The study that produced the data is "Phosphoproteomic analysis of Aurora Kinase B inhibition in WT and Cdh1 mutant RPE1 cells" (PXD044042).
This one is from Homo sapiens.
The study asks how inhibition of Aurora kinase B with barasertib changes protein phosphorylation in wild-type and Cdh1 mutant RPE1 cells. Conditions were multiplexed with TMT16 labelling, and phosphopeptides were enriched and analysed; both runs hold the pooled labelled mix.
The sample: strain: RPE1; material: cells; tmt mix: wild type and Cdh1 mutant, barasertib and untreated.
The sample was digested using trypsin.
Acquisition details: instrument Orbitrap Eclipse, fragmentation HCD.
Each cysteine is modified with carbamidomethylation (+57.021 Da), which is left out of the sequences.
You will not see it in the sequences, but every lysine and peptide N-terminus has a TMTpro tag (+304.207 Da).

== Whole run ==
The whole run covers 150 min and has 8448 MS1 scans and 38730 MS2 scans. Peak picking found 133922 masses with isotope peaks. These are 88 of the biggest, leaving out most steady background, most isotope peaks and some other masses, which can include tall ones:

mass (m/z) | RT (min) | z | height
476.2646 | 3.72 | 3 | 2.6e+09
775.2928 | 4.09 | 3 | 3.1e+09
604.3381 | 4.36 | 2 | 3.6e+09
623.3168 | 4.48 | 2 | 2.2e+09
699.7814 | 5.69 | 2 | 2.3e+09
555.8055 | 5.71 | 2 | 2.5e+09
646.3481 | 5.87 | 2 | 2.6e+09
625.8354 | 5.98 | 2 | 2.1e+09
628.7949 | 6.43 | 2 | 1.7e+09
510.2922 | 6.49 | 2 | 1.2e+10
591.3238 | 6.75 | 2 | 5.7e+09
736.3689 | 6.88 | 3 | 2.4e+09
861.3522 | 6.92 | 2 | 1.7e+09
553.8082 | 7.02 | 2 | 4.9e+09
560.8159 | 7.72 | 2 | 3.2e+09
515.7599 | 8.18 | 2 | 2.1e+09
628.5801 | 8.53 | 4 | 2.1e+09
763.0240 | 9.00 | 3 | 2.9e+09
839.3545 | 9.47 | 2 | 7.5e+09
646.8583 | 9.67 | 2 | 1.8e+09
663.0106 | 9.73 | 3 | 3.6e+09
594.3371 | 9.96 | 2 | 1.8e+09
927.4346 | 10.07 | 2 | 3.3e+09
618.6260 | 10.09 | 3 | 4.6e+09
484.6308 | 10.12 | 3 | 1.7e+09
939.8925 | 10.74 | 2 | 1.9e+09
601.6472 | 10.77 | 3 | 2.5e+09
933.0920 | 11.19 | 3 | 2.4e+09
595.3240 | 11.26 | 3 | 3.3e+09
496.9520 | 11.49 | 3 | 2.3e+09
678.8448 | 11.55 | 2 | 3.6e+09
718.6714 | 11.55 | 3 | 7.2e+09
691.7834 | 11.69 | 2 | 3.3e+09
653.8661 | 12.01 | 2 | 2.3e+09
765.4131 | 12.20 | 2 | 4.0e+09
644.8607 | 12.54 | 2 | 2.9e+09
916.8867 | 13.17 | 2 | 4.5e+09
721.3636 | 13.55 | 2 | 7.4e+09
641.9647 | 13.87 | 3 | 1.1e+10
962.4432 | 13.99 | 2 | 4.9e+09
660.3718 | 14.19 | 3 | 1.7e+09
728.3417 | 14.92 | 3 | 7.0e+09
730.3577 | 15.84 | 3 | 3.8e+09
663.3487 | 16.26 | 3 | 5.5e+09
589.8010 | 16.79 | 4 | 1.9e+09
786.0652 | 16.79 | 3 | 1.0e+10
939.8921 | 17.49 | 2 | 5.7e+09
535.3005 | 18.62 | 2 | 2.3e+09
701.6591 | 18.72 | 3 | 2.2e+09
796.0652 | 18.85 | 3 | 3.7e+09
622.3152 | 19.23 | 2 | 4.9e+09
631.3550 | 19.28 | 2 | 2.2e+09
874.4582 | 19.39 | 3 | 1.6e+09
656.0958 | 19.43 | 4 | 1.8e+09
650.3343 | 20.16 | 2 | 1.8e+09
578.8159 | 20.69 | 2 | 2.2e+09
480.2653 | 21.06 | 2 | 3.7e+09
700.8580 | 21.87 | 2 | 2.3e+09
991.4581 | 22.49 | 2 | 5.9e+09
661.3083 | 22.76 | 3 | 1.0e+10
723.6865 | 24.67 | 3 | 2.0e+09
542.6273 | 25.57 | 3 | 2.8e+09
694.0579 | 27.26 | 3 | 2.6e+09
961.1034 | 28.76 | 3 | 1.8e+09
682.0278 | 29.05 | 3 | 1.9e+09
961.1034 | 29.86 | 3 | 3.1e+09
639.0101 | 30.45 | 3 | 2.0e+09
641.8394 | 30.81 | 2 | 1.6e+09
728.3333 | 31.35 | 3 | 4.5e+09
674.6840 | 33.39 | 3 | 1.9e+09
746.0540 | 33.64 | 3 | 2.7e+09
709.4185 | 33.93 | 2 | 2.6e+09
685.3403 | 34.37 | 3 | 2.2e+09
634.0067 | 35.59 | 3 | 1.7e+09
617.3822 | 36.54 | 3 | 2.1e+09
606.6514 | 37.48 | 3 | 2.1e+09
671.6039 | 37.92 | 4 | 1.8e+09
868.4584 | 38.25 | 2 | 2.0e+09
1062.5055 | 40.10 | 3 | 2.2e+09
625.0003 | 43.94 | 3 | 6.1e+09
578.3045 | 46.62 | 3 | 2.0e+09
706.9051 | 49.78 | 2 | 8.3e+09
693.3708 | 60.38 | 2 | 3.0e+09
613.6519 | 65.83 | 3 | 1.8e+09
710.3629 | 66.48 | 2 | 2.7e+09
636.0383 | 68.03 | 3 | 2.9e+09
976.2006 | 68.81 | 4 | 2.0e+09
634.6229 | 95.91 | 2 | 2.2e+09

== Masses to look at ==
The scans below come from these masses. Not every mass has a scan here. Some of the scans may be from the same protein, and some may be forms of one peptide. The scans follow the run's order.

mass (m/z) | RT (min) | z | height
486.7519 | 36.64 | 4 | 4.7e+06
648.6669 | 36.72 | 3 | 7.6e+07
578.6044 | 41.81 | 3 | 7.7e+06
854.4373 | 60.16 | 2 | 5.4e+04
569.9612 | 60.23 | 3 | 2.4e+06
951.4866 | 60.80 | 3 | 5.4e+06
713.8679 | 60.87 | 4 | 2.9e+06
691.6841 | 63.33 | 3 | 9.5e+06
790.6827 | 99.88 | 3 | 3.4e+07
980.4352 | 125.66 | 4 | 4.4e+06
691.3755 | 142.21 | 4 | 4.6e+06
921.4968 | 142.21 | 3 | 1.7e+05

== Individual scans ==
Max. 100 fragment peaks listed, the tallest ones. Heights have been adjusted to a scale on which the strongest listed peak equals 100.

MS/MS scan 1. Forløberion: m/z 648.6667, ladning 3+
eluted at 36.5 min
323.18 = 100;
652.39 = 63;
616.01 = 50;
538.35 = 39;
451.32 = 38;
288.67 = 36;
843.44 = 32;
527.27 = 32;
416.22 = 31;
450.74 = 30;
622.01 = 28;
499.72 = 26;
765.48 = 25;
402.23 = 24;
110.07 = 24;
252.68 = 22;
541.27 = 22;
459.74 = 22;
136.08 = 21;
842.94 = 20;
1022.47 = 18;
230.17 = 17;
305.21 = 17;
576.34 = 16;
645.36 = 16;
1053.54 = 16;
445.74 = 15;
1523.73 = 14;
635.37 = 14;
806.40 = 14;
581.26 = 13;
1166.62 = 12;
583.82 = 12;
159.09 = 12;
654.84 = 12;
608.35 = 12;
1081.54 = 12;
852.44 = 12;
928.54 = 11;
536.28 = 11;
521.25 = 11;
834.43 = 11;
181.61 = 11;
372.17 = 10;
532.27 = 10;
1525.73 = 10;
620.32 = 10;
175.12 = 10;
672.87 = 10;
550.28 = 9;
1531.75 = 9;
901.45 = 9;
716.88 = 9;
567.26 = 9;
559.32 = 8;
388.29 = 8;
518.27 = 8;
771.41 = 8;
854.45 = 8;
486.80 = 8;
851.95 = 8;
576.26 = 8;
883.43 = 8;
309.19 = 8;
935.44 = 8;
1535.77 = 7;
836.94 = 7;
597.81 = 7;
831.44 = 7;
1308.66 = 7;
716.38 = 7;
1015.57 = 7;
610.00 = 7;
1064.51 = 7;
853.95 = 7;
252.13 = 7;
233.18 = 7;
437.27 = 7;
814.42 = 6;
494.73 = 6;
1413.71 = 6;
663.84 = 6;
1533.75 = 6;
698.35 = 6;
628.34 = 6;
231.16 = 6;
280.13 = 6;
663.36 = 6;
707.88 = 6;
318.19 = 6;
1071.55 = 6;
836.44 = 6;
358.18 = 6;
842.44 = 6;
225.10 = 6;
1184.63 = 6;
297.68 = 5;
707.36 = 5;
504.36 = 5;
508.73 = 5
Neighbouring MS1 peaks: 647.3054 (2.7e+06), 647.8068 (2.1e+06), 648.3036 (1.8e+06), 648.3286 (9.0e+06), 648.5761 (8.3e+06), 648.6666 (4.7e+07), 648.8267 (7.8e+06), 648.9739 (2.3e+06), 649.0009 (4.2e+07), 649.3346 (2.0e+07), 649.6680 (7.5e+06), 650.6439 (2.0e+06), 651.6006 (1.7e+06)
Labelled peaks: y1 at 451.32; y2 at 538.35; y3 at 652.39; y4 at 765.48; y5 at 928.54; y6 at 1015.57; b1^2 at 231.16; b2 at 576.34; b2^2 at 288.67; b3^2 at 372.17; b5^2 at 508.73; y3-NH3 at 635.37; y7-NH3 at 1184.63; b2-NH3 at 559.32; b3-H3PO4 at 645.36; b3-H3PO4^2 at 323.18; b4-H3PO4 at 831.44; b4-H3PO4^2 at 416.22; b5-H3PO4^2 at 459.74; b5-H2O^2 at 499.72; b6-H3PO4 at 1081.54; b6-H3PO4^2 at 541.27; b6-H2O^2 at 581.26; b7-H3PO4^2 at 597.81; b8-H3PO4 at 1308.66; b8-H3PO4^2 at 654.84; b9-H3PO4^2 at 698.35; precursor-H3PO4^3 at 616.01; Imm-Y at 136.08; Imm-W at 159.09; tag ion at 305.21
Shortlist: {"RDS[+79.9663]WSYINSK": 0.99}
From: Integrin alpha-4 (ITGA4, P13612)

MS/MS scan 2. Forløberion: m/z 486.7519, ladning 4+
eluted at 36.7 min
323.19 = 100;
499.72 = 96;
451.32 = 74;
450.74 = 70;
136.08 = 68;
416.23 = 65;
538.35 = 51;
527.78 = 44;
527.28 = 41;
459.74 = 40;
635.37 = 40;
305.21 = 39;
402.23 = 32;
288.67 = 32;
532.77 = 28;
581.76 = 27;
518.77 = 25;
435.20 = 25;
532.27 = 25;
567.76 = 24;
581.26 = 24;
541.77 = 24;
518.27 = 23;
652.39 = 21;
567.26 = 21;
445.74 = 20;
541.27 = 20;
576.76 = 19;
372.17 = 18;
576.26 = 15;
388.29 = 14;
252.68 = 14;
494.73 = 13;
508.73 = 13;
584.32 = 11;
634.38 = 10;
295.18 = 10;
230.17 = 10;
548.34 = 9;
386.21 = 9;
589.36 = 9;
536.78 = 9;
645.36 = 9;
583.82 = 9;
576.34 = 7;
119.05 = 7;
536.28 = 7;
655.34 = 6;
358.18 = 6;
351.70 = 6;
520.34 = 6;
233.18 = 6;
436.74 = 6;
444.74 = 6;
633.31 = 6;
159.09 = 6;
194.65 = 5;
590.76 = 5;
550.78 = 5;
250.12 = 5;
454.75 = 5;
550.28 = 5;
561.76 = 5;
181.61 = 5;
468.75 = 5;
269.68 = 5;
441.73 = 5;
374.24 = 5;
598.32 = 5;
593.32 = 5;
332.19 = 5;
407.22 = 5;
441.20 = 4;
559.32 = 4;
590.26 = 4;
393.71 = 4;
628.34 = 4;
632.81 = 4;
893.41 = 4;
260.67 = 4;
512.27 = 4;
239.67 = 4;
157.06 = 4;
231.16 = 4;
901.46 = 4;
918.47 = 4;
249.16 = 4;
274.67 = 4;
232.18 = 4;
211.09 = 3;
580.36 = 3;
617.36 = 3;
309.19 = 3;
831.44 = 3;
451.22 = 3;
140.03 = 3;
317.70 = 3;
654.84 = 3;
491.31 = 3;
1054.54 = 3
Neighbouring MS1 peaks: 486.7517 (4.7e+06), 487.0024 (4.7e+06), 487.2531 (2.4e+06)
The same neutral mass as scan 1, at another charge and at about the same time. Recurring here: that scan's b1^2, b2, b2^2, b3^2, b5^2, y1, y2 and y3.
Labelled peaks: y1 at 451.32; y2 at 538.35; y2^2 at 269.68; y3 at 652.39; b1^2 at 231.16; b2 at 576.34; b2^2 at 288.67; b3^2 at 372.17; b5^2 at 508.73; b6^2 at 590.26; y2-H2O at 520.34; y2-H2O^2 at 260.67; y3-H2O at 634.38; y3-NH3 at 635.37; y3-H2O^2 at 317.70; y4-H2O^2 at 374.24; b2-NH3 at 559.32; b3-H3PO4 at 645.36; b3-H3PO4^2 at 323.19; b4-H3PO4 at 831.44; b4-H3PO4^2 at 416.23; b5-H3PO4 at 918.47; b5-H3PO4^2 at 459.74; b5-H2O^2 at 499.72; b6-H3PO4^2 at 541.27; b6-H2O^2 at 581.26; b8-H3PO4^2 at 654.84; Imm-Y at 136.08; Imm-W at 159.09; tag ion at 305.21; b6-H3PO4^2+i at 541.77; b6-H2O^2+i at 581.76; b6^2+i at 590.76
Shortlist: {"RDS[+79.9663]WSYINSK": 0.99}
From: Integrin alpha-4 (ITGA4, P13612)

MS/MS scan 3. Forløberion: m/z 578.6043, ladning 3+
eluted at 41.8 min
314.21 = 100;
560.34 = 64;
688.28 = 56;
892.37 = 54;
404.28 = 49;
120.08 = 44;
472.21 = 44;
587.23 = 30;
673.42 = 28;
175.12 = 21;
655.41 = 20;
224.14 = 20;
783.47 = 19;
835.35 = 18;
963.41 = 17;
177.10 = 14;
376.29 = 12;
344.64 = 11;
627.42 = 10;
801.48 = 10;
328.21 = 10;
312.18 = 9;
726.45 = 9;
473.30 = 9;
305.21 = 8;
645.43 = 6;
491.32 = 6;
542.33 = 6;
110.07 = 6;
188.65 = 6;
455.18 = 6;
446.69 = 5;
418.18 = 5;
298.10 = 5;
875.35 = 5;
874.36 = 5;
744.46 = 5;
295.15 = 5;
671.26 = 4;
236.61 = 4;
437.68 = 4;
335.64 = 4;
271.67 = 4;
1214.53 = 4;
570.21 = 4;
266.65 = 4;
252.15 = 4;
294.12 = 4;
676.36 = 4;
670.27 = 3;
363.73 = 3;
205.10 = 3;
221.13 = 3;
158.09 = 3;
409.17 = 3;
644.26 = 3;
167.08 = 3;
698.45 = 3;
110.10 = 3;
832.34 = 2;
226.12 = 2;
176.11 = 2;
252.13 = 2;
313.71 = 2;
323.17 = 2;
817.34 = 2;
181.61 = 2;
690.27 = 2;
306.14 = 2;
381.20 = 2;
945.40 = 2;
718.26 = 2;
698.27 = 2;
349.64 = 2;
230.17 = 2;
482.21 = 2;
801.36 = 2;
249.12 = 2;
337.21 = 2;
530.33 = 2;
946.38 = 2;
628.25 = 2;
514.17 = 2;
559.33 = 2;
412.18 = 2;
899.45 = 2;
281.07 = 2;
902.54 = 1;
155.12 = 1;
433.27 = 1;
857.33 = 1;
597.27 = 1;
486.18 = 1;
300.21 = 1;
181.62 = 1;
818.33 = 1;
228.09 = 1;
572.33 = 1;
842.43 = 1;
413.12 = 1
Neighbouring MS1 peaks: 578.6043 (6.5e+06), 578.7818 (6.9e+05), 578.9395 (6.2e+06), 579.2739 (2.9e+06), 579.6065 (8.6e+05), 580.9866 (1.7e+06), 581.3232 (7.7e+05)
Labelled peaks: y1 at 175.12; y2 at 312.18; y3 at 472.21; y3^2 at 236.61; y4 at 587.23; y4^2 at 294.12; y5 at 688.28; y5^2 at 344.64; y6 at 835.35; y6^2 at 418.18; y7 at 892.37; y7^2 at 446.69; y8 at 963.41; y8^2 at 482.21; b1 at 404.28; b2 at 491.32; b5 at 842.43; b6 at 899.45; y1-NH3 at 158.09; y2-NH3 at 295.15; y3-NH3 at 455.18; y3-NH3^2 at 228.09; y4-NH3 at 570.21; y5-H2O at 670.27; y5-NH3 at 671.26; y5-H2O^2 at 335.64; y6-H2O at 817.34; y6-NH3 at 818.33; y6-H2O^2 at 409.17; y7-H2O at 874.36; y7-NH3 at 875.35; y7-H2O^2 at 437.68; y8-H2O at 945.40; y8-NH3 at 946.38; b2-H2O at 473.30; b3-H3PO4 at 560.34; b4-H3PO4 at 673.42; b5-H3PO4 at 744.46; b6-H3PO4 at 801.48; a1 at 376.29; int(GF-CO) at 177.10; int(GF) at 205.10; int(FT-CO) at 221.13; int(FT) at 249.12; int(CH) at 298.10; int(GFT) at 306.14; int(DCH) at 413.12; int(TDCH) at 514.17; Imm-H at 110.07; Imm-F at 120.08; tag ion at 305.21
Shortlist: {"VSS[+79.9663]LAGFTDCHR": 0.95}
From: Transient receptor potential cation channel subfamily M member 7 (TRPM7, Q96QT4)

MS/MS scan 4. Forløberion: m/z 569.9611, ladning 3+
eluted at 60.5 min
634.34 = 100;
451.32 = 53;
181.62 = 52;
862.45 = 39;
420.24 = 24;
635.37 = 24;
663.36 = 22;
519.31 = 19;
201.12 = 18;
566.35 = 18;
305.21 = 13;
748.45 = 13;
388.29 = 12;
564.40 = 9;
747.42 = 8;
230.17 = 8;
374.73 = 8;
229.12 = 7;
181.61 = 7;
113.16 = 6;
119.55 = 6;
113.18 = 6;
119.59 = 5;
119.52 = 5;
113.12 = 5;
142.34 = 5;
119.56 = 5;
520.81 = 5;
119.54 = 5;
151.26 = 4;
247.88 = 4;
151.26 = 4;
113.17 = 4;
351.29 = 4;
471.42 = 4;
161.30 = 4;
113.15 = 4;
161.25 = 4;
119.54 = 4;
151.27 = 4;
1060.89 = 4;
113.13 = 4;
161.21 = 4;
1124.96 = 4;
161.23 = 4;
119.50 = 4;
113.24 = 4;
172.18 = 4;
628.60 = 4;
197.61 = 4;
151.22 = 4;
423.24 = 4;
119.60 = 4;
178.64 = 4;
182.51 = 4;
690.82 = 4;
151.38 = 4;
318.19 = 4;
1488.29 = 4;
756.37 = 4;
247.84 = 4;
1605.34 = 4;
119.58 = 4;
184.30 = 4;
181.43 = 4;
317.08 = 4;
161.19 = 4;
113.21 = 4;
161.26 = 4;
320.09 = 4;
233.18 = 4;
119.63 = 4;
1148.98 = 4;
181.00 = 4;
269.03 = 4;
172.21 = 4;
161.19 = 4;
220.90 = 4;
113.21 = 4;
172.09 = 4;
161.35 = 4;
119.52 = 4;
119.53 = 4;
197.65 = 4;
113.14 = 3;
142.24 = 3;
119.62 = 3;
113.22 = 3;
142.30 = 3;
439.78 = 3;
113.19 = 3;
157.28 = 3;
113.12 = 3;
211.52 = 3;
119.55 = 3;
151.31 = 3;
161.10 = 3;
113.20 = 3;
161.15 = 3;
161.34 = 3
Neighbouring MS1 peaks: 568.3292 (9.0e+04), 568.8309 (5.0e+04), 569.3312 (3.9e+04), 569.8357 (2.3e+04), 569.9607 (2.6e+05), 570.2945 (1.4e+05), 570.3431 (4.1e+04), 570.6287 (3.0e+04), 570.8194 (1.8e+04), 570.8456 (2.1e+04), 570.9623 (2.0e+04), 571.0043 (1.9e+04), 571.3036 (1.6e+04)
Labelled peaks: y1 at 451.32; y2 at 566.35; b1 at 420.24; b2 at 519.31; b3 at 634.34; b4 at 747.42; b5 at 862.45; y3-H3PO4 at 635.37; y3-H3PO4^2 at 318.19; y4-H3PO4 at 748.45; y4-H3PO4^2 at 374.73; tag ion at 305.21
Shortlist: {"DVDLDLS[+79.9663]DK": 0.99}
From: Centrosomal P4.1-associated protein (CPAP, Q9HC77)

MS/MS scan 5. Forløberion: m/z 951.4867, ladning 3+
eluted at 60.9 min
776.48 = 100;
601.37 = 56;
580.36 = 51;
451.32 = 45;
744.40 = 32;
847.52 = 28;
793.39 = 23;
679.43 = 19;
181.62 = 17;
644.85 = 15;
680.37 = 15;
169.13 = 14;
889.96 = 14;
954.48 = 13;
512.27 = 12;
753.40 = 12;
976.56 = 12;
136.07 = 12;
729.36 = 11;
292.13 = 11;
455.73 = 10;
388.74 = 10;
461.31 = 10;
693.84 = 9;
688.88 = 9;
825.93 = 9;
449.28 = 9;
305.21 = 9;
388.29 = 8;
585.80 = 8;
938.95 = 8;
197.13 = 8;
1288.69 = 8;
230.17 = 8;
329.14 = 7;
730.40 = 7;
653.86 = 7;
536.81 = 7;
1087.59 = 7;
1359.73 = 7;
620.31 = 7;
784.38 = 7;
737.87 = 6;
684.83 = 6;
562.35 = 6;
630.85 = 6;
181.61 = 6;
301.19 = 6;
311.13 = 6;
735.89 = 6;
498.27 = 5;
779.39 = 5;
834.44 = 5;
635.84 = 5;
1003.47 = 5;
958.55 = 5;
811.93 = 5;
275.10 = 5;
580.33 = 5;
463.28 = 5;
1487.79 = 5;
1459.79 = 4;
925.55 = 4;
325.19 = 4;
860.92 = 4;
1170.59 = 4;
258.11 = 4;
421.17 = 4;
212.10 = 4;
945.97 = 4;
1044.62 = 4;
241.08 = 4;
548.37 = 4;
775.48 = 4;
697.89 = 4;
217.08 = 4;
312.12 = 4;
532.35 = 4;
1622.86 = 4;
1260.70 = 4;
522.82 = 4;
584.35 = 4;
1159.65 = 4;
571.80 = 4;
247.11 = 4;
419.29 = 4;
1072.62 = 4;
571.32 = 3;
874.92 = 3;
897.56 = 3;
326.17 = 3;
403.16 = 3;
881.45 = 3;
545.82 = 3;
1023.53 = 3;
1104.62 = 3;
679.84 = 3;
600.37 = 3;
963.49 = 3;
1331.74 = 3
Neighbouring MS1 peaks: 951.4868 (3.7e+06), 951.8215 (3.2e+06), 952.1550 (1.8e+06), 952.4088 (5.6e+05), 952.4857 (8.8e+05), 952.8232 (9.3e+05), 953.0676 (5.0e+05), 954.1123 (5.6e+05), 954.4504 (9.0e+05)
Labelled peaks: y1 at 451.32; y2 at 580.36; y3 at 679.43; y4 at 776.48; y4^2 at 388.74; y5 at 847.52; y6 at 976.56; y7 at 1104.62; b1 at 461.31; b2 at 532.35; b5^2 at 455.73; b6 at 1023.53; b6^2 at 512.27; b7 at 1170.59; b7^2 at 585.80; b9^2 at 693.84; b10^2 at 729.36; b11^2 at 793.39; b12^2 at 874.92; b13^2 at 938.95; b14^2 at 1003.47; y2-H2O at 562.35; y6-H2O at 958.55; y7-NH3 at 1087.59; y14-NH3^2 at 963.49; b3-H3PO4 at 601.37; b3-H3PO4^2 at 301.19; b6-H3PO4 at 925.55; b6-H3PO4^2 at 463.28; b7-H3PO4 at 1072.62; b7-H3PO4^2 at 536.81; b8-H3PO4 at 1159.65; b8-H3PO4^2 at 580.33; b8-H2O^2 at 620.31; b9-H3PO4 at 1288.69; b9-H3PO4^2 at 644.85; b9-H2O^2 at 684.83; b10-H3PO4 at 1359.73; b10-H3PO4^2 at 680.37; b11-H3PO4 at 1487.79; b11-H3PO4^2 at 744.40; b11-H2O^2 at 784.38; b12-H3PO4^2 at 825.93; b13-H3PO4^2 at 889.96; b14-H3PO4^2 at 954.48; int(PV-CO) at 169.13; int(PV) at 197.13; int(PN) at 212.10; int(SE) at 217.08; int(QE) at 258.11; int(QY) at 292.13; int(EAQ-H2O) at 311.13; int(PNL) at 325.19; int(PVE) at 326.17; int(EAQ) at 329.14; int(YQE-H2O) at 403.16; int(YQE) at 421.17; Imm-Y at 136.07; tag ion at 305.21
Shortlist: {"RAS[+79.9663]PNLFSEAQYQEAPVEK": 0.99}
From: Centrosomal P4.1-associated protein (CPAP, Q9HC77)

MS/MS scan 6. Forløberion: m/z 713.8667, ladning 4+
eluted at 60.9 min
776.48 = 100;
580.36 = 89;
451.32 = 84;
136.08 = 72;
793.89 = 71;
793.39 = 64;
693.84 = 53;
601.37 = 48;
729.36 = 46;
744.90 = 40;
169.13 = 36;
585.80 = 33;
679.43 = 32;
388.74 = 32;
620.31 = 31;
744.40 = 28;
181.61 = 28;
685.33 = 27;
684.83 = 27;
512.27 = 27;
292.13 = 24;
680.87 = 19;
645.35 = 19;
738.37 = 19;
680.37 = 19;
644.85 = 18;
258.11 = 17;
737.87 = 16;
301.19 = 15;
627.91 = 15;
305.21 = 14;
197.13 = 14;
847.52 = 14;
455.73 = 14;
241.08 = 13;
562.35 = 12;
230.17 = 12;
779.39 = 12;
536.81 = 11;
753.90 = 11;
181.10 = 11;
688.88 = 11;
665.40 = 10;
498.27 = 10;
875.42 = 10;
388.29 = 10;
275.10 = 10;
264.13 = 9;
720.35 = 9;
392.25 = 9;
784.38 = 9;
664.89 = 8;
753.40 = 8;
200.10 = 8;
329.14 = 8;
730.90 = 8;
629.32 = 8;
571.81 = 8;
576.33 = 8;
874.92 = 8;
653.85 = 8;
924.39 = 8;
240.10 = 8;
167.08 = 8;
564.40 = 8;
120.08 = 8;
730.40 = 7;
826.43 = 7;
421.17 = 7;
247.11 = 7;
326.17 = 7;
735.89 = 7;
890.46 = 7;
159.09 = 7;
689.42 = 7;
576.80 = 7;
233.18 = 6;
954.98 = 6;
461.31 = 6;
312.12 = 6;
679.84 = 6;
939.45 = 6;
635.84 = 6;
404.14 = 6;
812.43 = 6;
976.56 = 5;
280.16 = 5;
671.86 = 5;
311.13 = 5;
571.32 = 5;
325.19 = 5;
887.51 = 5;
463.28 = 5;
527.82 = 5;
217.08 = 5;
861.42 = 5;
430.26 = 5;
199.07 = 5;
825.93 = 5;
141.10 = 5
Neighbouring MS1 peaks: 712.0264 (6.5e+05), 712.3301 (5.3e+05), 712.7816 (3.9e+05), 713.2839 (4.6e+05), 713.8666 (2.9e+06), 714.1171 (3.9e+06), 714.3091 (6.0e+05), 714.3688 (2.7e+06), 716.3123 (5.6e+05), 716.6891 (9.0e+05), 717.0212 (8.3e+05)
The same neutral mass as scan 5, in a different charge state and at about the same time. The peaks in common include that scan's b12^2, y1, y2, y3, y4, y4^2, y5 and y6.
Labelled peaks: y1 at 451.32; y2 at 580.36; y3 at 679.43; y4 at 776.48; y4^2 at 388.74; y5 at 847.52; y6 at 976.56; b1 at 461.31; b5^2 at 455.73; b6^2 at 512.27; b7^2 at 585.80; b8^2 at 629.32; b9^2 at 693.84; b10^2 at 729.36; b11^2 at 793.39; b12^2 at 874.92; y2-H2O at 562.35; b3-H3PO4 at 601.37; b3-H3PO4^2 at 301.19; b6-H3PO4^2 at 463.28; b7-H3PO4^2 at 536.81; b8-H2O^2 at 620.31; b9-H3PO4^2 at 644.85; b9-H2O^2 at 684.83; b10-H3PO4^2 at 680.37; b10-H2O^2 at 720.35; b11-H3PO4^2 at 744.40; b11-H2O^2 at 784.38; b12-H3PO4^2 at 825.93; int(PV-CO) at 169.13; int(PV) at 197.13; int(SE-H2O) at 199.07; int(AQ) at 200.10; int(SE) at 217.08; int(QE-H2O) at 240.10; int(QE) at 258.11; int(QY-CO) at 264.13; int(QY) at 292.13; int(EAQ-H2O) at 311.13; int(PNL) at 325.19; int(PVE) at 326.17; int(EAQ) at 329.14; int(YQE) at 421.17; Imm-F at 120.08; Imm-Y at 136.08; tag ion at 305.21; b9-H3PO4^2+i at 645.35; b10-H3PO4^2+i at 680.87; b9-H2O^2+i at 685.33; b11-H3PO4^2+i at 744.90; b11^2+i at 793.89; b12-H3PO4^2+i at 826.43; b12^2+i at 875.42
Shortlist: {"RAS[+79.9663]PNLFSEAQYQEAPVEK": 0.99}
From: Centrosomal P4.1-associated protein (CPAP, Q9HC77)

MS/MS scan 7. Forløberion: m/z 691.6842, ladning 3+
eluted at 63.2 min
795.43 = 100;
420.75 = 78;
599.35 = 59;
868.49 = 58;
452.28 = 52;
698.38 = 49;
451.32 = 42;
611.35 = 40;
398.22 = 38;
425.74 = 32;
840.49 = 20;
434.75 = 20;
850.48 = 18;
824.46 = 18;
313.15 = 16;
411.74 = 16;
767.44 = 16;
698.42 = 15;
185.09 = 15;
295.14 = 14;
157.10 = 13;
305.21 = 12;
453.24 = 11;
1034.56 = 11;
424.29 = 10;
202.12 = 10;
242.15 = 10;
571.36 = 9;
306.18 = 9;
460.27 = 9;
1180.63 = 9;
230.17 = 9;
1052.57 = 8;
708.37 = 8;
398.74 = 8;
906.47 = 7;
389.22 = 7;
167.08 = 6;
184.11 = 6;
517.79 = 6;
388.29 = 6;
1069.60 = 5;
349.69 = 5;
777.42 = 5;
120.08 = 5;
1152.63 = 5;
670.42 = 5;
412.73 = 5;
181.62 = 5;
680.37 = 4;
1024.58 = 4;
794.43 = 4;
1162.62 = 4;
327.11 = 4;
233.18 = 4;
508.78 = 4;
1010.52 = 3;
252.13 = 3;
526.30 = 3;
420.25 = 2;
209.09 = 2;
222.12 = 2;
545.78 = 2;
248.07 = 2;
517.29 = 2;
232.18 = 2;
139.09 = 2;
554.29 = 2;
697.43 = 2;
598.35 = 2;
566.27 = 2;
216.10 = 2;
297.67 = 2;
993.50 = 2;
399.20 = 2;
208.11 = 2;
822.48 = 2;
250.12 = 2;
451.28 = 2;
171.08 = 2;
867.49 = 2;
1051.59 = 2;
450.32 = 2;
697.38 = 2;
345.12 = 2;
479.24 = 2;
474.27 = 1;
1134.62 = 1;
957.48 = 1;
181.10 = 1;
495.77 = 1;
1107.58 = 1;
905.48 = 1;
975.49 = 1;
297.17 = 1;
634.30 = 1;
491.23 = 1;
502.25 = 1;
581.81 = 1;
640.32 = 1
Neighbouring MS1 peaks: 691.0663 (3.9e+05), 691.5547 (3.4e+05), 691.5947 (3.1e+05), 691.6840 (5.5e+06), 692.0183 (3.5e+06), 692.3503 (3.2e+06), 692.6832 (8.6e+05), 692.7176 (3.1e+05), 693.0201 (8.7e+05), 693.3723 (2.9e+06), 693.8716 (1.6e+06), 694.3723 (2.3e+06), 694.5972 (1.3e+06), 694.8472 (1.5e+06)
Labelled peaks: y1 at 451.32; y2 at 611.35; y2^2 at 306.18; y3 at 698.38; y3^2 at 349.69; y4 at 795.43; y4^2 at 398.22; y6 at 1010.52; y7 at 1107.58; y7^2 at 554.29; b1 at 452.28; b2 at 599.35; b3 at 698.42; y2-NH3^2 at 297.67; y3-H2O at 680.37; y4-H2O at 777.42; y4-H2O^2 at 389.22; y5-H2O at 905.48; y5-NH3 at 906.47; y5-H2O^2 at 453.24; y6-NH3 at 993.50; y7-NH3^2 at 545.78; b4-H3PO4 at 767.44; b5-H3PO4 at 868.49; b7-H3PO4 at 1052.57; b8-H3PO4 at 1180.63; a1 at 424.29; a2 at 571.36; a3 at 670.42; int(PS-CO) at 157.10; int(PS-H2O) at 167.08; int(PS) at 185.09; int(SQ) at 216.10; int(SC) at 248.07; int(PSQ-H2O) at 295.14; int(PSQ) at 313.15; int(PSC-H2O) at 327.11; int(PSC) at 345.12; Imm-F at 120.08; tag ion at 305.21
Shortlist: {"FFVS[+79.9663]TPSQPSCK": 0.75, "FFVST[+79.9663]PSQPSCK": 0.25}
These differ only in where the modification sits.
From: Transient receptor potential cation channel subfamily M member 7 (TRPM7, Q96QT4)

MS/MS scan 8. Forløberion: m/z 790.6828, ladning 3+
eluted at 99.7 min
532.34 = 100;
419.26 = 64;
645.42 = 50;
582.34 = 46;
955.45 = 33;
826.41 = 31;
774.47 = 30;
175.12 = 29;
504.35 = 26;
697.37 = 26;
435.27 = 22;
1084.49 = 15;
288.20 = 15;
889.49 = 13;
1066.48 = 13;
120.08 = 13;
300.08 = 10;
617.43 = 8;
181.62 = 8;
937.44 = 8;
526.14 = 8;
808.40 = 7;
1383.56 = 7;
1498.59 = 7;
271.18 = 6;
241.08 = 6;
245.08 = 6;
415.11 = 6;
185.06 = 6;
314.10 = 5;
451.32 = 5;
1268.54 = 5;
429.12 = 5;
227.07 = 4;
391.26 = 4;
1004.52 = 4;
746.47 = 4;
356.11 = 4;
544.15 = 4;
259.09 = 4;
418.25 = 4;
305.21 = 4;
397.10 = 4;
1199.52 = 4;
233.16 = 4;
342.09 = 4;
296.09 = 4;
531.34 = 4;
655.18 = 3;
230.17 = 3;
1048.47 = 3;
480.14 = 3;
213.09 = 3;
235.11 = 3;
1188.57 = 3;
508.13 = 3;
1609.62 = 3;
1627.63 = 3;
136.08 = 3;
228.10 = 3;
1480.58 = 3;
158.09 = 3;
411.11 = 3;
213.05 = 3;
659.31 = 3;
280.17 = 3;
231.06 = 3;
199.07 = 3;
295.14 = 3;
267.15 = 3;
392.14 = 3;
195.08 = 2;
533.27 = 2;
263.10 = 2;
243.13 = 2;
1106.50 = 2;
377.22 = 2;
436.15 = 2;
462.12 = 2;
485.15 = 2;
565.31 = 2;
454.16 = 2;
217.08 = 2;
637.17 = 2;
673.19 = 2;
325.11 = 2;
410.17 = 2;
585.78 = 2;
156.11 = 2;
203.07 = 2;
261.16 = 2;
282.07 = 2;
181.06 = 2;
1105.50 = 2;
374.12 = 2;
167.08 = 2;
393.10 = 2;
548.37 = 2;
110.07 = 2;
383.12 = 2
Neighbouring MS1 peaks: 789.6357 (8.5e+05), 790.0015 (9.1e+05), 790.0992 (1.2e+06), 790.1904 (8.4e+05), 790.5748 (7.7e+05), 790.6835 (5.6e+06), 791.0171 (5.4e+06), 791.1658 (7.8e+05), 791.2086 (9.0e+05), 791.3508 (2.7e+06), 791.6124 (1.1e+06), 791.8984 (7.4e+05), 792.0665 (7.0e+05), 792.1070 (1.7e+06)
Labelled peaks: y1 at 175.12; y2 at 288.20; y3 at 435.27; y4 at 582.34; y5 at 697.37; y6 at 826.41; y7 at 955.45; y8 at 1084.49; y9 at 1199.52; b1 at 419.26; b2 at 532.34; b3 at 645.42; b4 at 774.47; b5 at 889.49; b6 at 1004.52; y1-NH3 at 158.09; y2-NH3 at 271.18; y3-NH3 at 418.25; y4-NH3 at 565.31; y6-H2O at 808.40; y7-H2O at 937.44; y8-H2O at 1066.48; y11-H3PO4 at 1383.56; y12-H3PO4 at 1498.59; y13-H3PO4 at 1627.63; b8-H3PO4 at 1188.57; b8-H2O at 1268.54; a1 at 391.26; a2 at 504.35; a3 at 617.43; a4 at 746.47; int(DD-CO) at 203.07; int(ED-CO) at 217.08; int(ED-H2O) at 227.07; int(DD) at 231.06; int(FL-CO) at 233.16; int(DF-CO) at 235.11; int(EE-H2O) at 241.08; int(LE) at 243.13; int(ED) at 245.08; int(EE) at 259.09; int(FL) at 261.16; int(DF) at 263.10; int(FF-CO) at 267.15; int(FF) at 295.14; int(DEE-H2O) at 356.11; int(DEE) at 374.12; int(EDF) at 392.14; int(DFF) at 410.17; Imm-F at 120.08; tag ion at 305.21
Shortlist: {"NLLEDDS[+79.9663]DEEEDFFLR": 0.99}
From: Vesicle-associated membrane protein 4 (VAMP4, O75379)

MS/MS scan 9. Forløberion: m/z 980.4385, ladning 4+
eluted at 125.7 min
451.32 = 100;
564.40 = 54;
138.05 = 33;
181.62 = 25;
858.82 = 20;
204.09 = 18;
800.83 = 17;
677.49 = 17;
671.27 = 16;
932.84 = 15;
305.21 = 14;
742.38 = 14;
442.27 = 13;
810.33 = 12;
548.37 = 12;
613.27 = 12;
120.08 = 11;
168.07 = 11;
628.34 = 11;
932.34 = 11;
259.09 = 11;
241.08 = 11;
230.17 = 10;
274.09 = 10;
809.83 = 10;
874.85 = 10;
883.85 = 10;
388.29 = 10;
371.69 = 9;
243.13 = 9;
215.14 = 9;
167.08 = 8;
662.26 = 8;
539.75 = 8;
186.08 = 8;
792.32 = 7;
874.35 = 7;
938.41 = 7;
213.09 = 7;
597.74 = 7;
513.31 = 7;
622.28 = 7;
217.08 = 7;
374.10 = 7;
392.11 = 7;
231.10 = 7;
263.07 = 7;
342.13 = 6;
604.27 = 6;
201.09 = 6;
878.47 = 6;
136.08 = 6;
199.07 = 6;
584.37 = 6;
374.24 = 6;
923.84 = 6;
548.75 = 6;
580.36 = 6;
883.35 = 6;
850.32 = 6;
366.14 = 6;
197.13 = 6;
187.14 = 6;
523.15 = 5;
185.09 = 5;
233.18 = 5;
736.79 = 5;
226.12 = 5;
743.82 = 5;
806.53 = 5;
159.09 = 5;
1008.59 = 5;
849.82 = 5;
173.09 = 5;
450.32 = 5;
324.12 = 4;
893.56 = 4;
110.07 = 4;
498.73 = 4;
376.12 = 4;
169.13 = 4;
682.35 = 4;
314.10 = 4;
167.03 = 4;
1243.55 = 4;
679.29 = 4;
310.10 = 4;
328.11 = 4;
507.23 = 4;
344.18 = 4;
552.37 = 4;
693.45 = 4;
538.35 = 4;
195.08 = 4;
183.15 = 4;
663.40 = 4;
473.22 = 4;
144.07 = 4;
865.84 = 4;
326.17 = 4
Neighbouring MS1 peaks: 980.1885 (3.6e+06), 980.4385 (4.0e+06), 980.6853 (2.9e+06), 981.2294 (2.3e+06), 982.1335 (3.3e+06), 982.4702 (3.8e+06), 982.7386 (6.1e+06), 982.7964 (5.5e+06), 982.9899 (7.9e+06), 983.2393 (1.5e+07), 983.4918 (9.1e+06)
Labelled peaks: y1 at 451.32; y2 at 564.40; y3 at 677.49; y4 at 806.53; y5 at 893.56; y6 at 1008.59; b1 at 442.27; b2 at 513.31; b3 at 628.34; b4 at 742.38; b4^2 at 371.69; b9^2 at 671.27; b10^2 at 736.79; b12^2 at 858.82; b13^2 at 932.34; b7-H3PO4^2 at 507.23; b8-H2O^2 at 597.74; b9-H3PO4 at 1243.55; b9-H3PO4^2 at 622.28; b9-H2O^2 at 662.26; b12-H3PO4^2 at 809.83; b12-H2O^2 at 849.82; b13-H3PO4^2 at 883.35; int(ETL-H2O) at 326.17; int(ETL) at 344.18; int(EDM[+15.9949]-H2O) at 374.10; int(MED) at 376.12; int(EDM[+15.9949]) at 392.11; int(EETL) at 473.22; int(MEDM[+15.9949]) at 523.15; Imm-H at 110.07; tag ion at 305.21; b12-H3PO4^2+i at 810.33; b12-H2O^2+i at 850.32; b13-H3PO4^2+i at 883.85; b13^2+i at 932.84
Shortlist: {"HADNSS[+79.9663]DTEMEDM[+15.9949]IAEETLEEMDSELLK at M+2": 0.50, "HADNS[+79.9663]SDTEMEDM[+15.9949]IAEETLEEMDSELLK at M+2": 0.40}
These differ only in where the modification sits.
From: Polyhomeotic-like protein 3 (PHC3, Q8NDX5)

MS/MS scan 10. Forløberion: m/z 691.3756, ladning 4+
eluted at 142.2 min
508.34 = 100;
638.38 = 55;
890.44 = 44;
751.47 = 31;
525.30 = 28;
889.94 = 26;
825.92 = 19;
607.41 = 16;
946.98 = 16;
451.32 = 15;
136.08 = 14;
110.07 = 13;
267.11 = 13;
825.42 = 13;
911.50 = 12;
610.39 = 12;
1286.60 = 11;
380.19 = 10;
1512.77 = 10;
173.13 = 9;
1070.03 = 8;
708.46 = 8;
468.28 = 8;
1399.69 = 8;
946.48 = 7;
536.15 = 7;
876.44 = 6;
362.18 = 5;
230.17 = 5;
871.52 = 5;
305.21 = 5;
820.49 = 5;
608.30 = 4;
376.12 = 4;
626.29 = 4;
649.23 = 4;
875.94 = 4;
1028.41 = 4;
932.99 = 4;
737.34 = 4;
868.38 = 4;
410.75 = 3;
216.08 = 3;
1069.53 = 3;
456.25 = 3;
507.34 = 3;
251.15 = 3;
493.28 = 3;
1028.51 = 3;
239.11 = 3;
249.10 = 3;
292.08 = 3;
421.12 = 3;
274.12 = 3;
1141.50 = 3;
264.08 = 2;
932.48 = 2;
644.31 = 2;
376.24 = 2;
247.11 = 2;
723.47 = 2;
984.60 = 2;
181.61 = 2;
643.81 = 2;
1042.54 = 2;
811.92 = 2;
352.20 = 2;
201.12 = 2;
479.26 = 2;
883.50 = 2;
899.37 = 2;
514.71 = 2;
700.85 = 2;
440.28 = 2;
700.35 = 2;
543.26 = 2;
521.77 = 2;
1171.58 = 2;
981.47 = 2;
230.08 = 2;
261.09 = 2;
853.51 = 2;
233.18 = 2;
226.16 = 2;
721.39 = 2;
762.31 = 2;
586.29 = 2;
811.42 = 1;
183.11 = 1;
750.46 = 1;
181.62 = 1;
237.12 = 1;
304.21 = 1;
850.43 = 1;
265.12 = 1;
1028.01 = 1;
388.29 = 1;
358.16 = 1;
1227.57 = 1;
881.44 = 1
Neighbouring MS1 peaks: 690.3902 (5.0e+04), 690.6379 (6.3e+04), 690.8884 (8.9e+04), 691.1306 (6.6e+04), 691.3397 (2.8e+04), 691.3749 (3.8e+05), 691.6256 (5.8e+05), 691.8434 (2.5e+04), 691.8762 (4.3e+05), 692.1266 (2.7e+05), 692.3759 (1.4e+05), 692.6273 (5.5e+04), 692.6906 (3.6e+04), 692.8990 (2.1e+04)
Labelled peaks: y1 at 451.32; y1^2 at 226.16; y2 at 508.34; y3 at 607.41; y3^2 at 304.21; y4 at 708.46; y5 at 871.52; y6 at 984.60; b1 at 468.28; b2 at 525.30; b3 at 638.38; b4 at 751.47; b5 at 911.50; b6 at 1042.54; b7 at 1171.58; b8 at 1286.60; b9 at 1399.69; b10 at 1512.77; b11^2 at 825.42; b12^2 at 889.94; b13^2 at 946.48; b14^2 at 1028.01; y5-H2O at 853.51; b15-H2O^2 at 1069.53; a1 at 440.28; a3 at 610.39; a4 at 723.47; a5 at 883.50; int(TV-CO) at 173.13; int(TV-H2O) at 183.11; int(TV) at 201.12; int(YT-CO) at 237.12; int(HE-CO) at 239.11; int(YT-H2O) at 247.11; int(HE-H2O) at 249.10; int(IH) at 251.15; int(ME) at 261.09; int(CM-CO) at 264.08; int(YT) at 265.12; int(HE) at 267.11; int(IC) at 274.12; int(CM) at 292.08; int(EDL) at 358.16; int(IHE-H2O) at 362.18; int(MED) at 376.12; int(IHE) at 380.19; int(CME) at 421.12; int(DLIH) at 479.26; int(LIHE) at 493.28; int(CMED) at 536.15; int(HEIY) at 543.26; Imm-H at 110.07; Imm-Y at 136.08; tag ion at 305.21; b11^2+i at 825.92; b12^2+i at 890.44; b13^2+i at 946.98; b14^2+i at 1028.51
Shortlist: {"YGIICMEDLIHEIYTVGK": 0.99}
From: Large ribosomal subunit protein uL30 (RPL7, P18124)

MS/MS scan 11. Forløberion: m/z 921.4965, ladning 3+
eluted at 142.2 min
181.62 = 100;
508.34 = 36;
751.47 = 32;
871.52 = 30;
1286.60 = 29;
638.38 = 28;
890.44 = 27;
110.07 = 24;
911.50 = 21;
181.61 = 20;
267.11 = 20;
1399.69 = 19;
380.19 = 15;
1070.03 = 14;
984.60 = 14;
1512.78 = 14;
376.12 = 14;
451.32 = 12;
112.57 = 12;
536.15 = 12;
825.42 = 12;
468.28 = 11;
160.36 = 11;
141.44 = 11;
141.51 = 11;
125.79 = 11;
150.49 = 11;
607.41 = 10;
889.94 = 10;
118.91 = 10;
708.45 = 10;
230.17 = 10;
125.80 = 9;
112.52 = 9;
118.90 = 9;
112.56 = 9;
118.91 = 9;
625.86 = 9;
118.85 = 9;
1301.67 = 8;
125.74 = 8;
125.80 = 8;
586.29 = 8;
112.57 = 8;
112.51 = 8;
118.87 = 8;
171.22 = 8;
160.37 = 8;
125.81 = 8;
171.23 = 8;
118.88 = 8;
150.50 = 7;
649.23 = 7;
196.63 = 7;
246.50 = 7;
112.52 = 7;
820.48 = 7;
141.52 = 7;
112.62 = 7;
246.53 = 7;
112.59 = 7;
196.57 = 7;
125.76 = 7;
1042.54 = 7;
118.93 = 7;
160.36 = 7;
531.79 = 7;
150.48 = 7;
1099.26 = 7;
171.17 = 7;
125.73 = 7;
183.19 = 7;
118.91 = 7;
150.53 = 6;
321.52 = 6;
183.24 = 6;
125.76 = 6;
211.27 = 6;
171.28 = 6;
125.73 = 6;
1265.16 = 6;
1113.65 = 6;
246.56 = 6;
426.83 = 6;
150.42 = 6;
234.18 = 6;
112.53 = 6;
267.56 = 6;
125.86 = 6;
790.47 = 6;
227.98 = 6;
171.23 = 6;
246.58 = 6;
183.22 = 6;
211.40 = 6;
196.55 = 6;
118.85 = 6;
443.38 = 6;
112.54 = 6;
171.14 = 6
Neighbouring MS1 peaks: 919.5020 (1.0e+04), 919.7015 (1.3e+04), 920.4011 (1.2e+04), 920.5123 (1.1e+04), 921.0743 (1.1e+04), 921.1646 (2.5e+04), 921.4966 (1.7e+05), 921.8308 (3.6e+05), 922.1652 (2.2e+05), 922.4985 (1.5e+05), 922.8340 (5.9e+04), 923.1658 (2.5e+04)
The same neutral mass as scan 10, at another charge and at about the same time. Recurring here: scan 10's b11^2, b12^2, y1, y2, y3, y4, y5 and y6.
Labelled peaks: y1 at 451.32; y2 at 508.34; y3 at 607.41; y4 at 708.45; y5 at 871.52; y6 at 984.60; y7 at 1113.65; y8^2 at 625.86; b1 at 468.28; b3 at 638.38; b4 at 751.47; b5 at 911.50; b6 at 1042.54; b8 at 1286.60; b9 at 1399.69; b10 at 1512.78; b11^2 at 825.42; b12^2 at 889.94; int(MED) at 376.12; int(IHE) at 380.19; int(CMED) at 536.15; Imm-H at 110.07
Shortlist: {"YGIICMEDLIHEIYTVGK": 0.99}
From: Large ribosomal subunit protein uL30 (RPL7, P18124)

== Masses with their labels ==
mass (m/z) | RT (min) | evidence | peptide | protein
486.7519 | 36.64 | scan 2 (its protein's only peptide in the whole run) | RDS[+79.9663]WSYINSK | ITGA4 (rests on one peptide)
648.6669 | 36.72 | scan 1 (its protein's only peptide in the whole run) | RDS[+79.9663]WSYINSK | ITGA4 (rests on one peptide)
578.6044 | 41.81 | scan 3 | VSS[+79.9663]LAGFTDCHR | TRPM7
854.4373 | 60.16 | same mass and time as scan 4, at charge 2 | DVDLDLS[+79.9663]DK | CPAP
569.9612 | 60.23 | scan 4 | DVDLDLS[+79.9663]DK | CPAP
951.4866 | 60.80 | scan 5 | RAS[+79.9663]PNLFSEAQYQEAPVEK | CPAP
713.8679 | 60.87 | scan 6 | RAS[+79.9663]PNLFSEAQYQEAPVEK | CPAP
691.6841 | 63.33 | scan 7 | FFVS[+79.9663]TPSQPSCK (site uncertain) | TRPM7
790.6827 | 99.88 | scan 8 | NLLEDDS[+79.9663]DEEEDFFLR | VAMP4
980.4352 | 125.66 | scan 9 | HADNSS[+79.9663]DTEMEDM[+15.9949]IAEETLEEMDSELLK at M+2 (site uncertain) | PHC3
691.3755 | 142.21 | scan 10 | YGIICMEDLIHEIYTVGK | RPL7
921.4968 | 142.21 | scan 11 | YGIICMEDLIHEIYTVGK | RPL7

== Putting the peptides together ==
- Scans 3 and 7: 2 peptides of Transient receptor potential cation channel subfamily M member 7 (TRPM7, Q96QT4). These scans cover residues 1401-1412 and 1475-1486 of its 1865 residues.
- Scans 4, 5 and 6: 2 peptides of Centrosomal P4.1-associated protein (CPAP, Q9HC77). These scans cover residues 258-276 and 753-761 of its 1338 residues.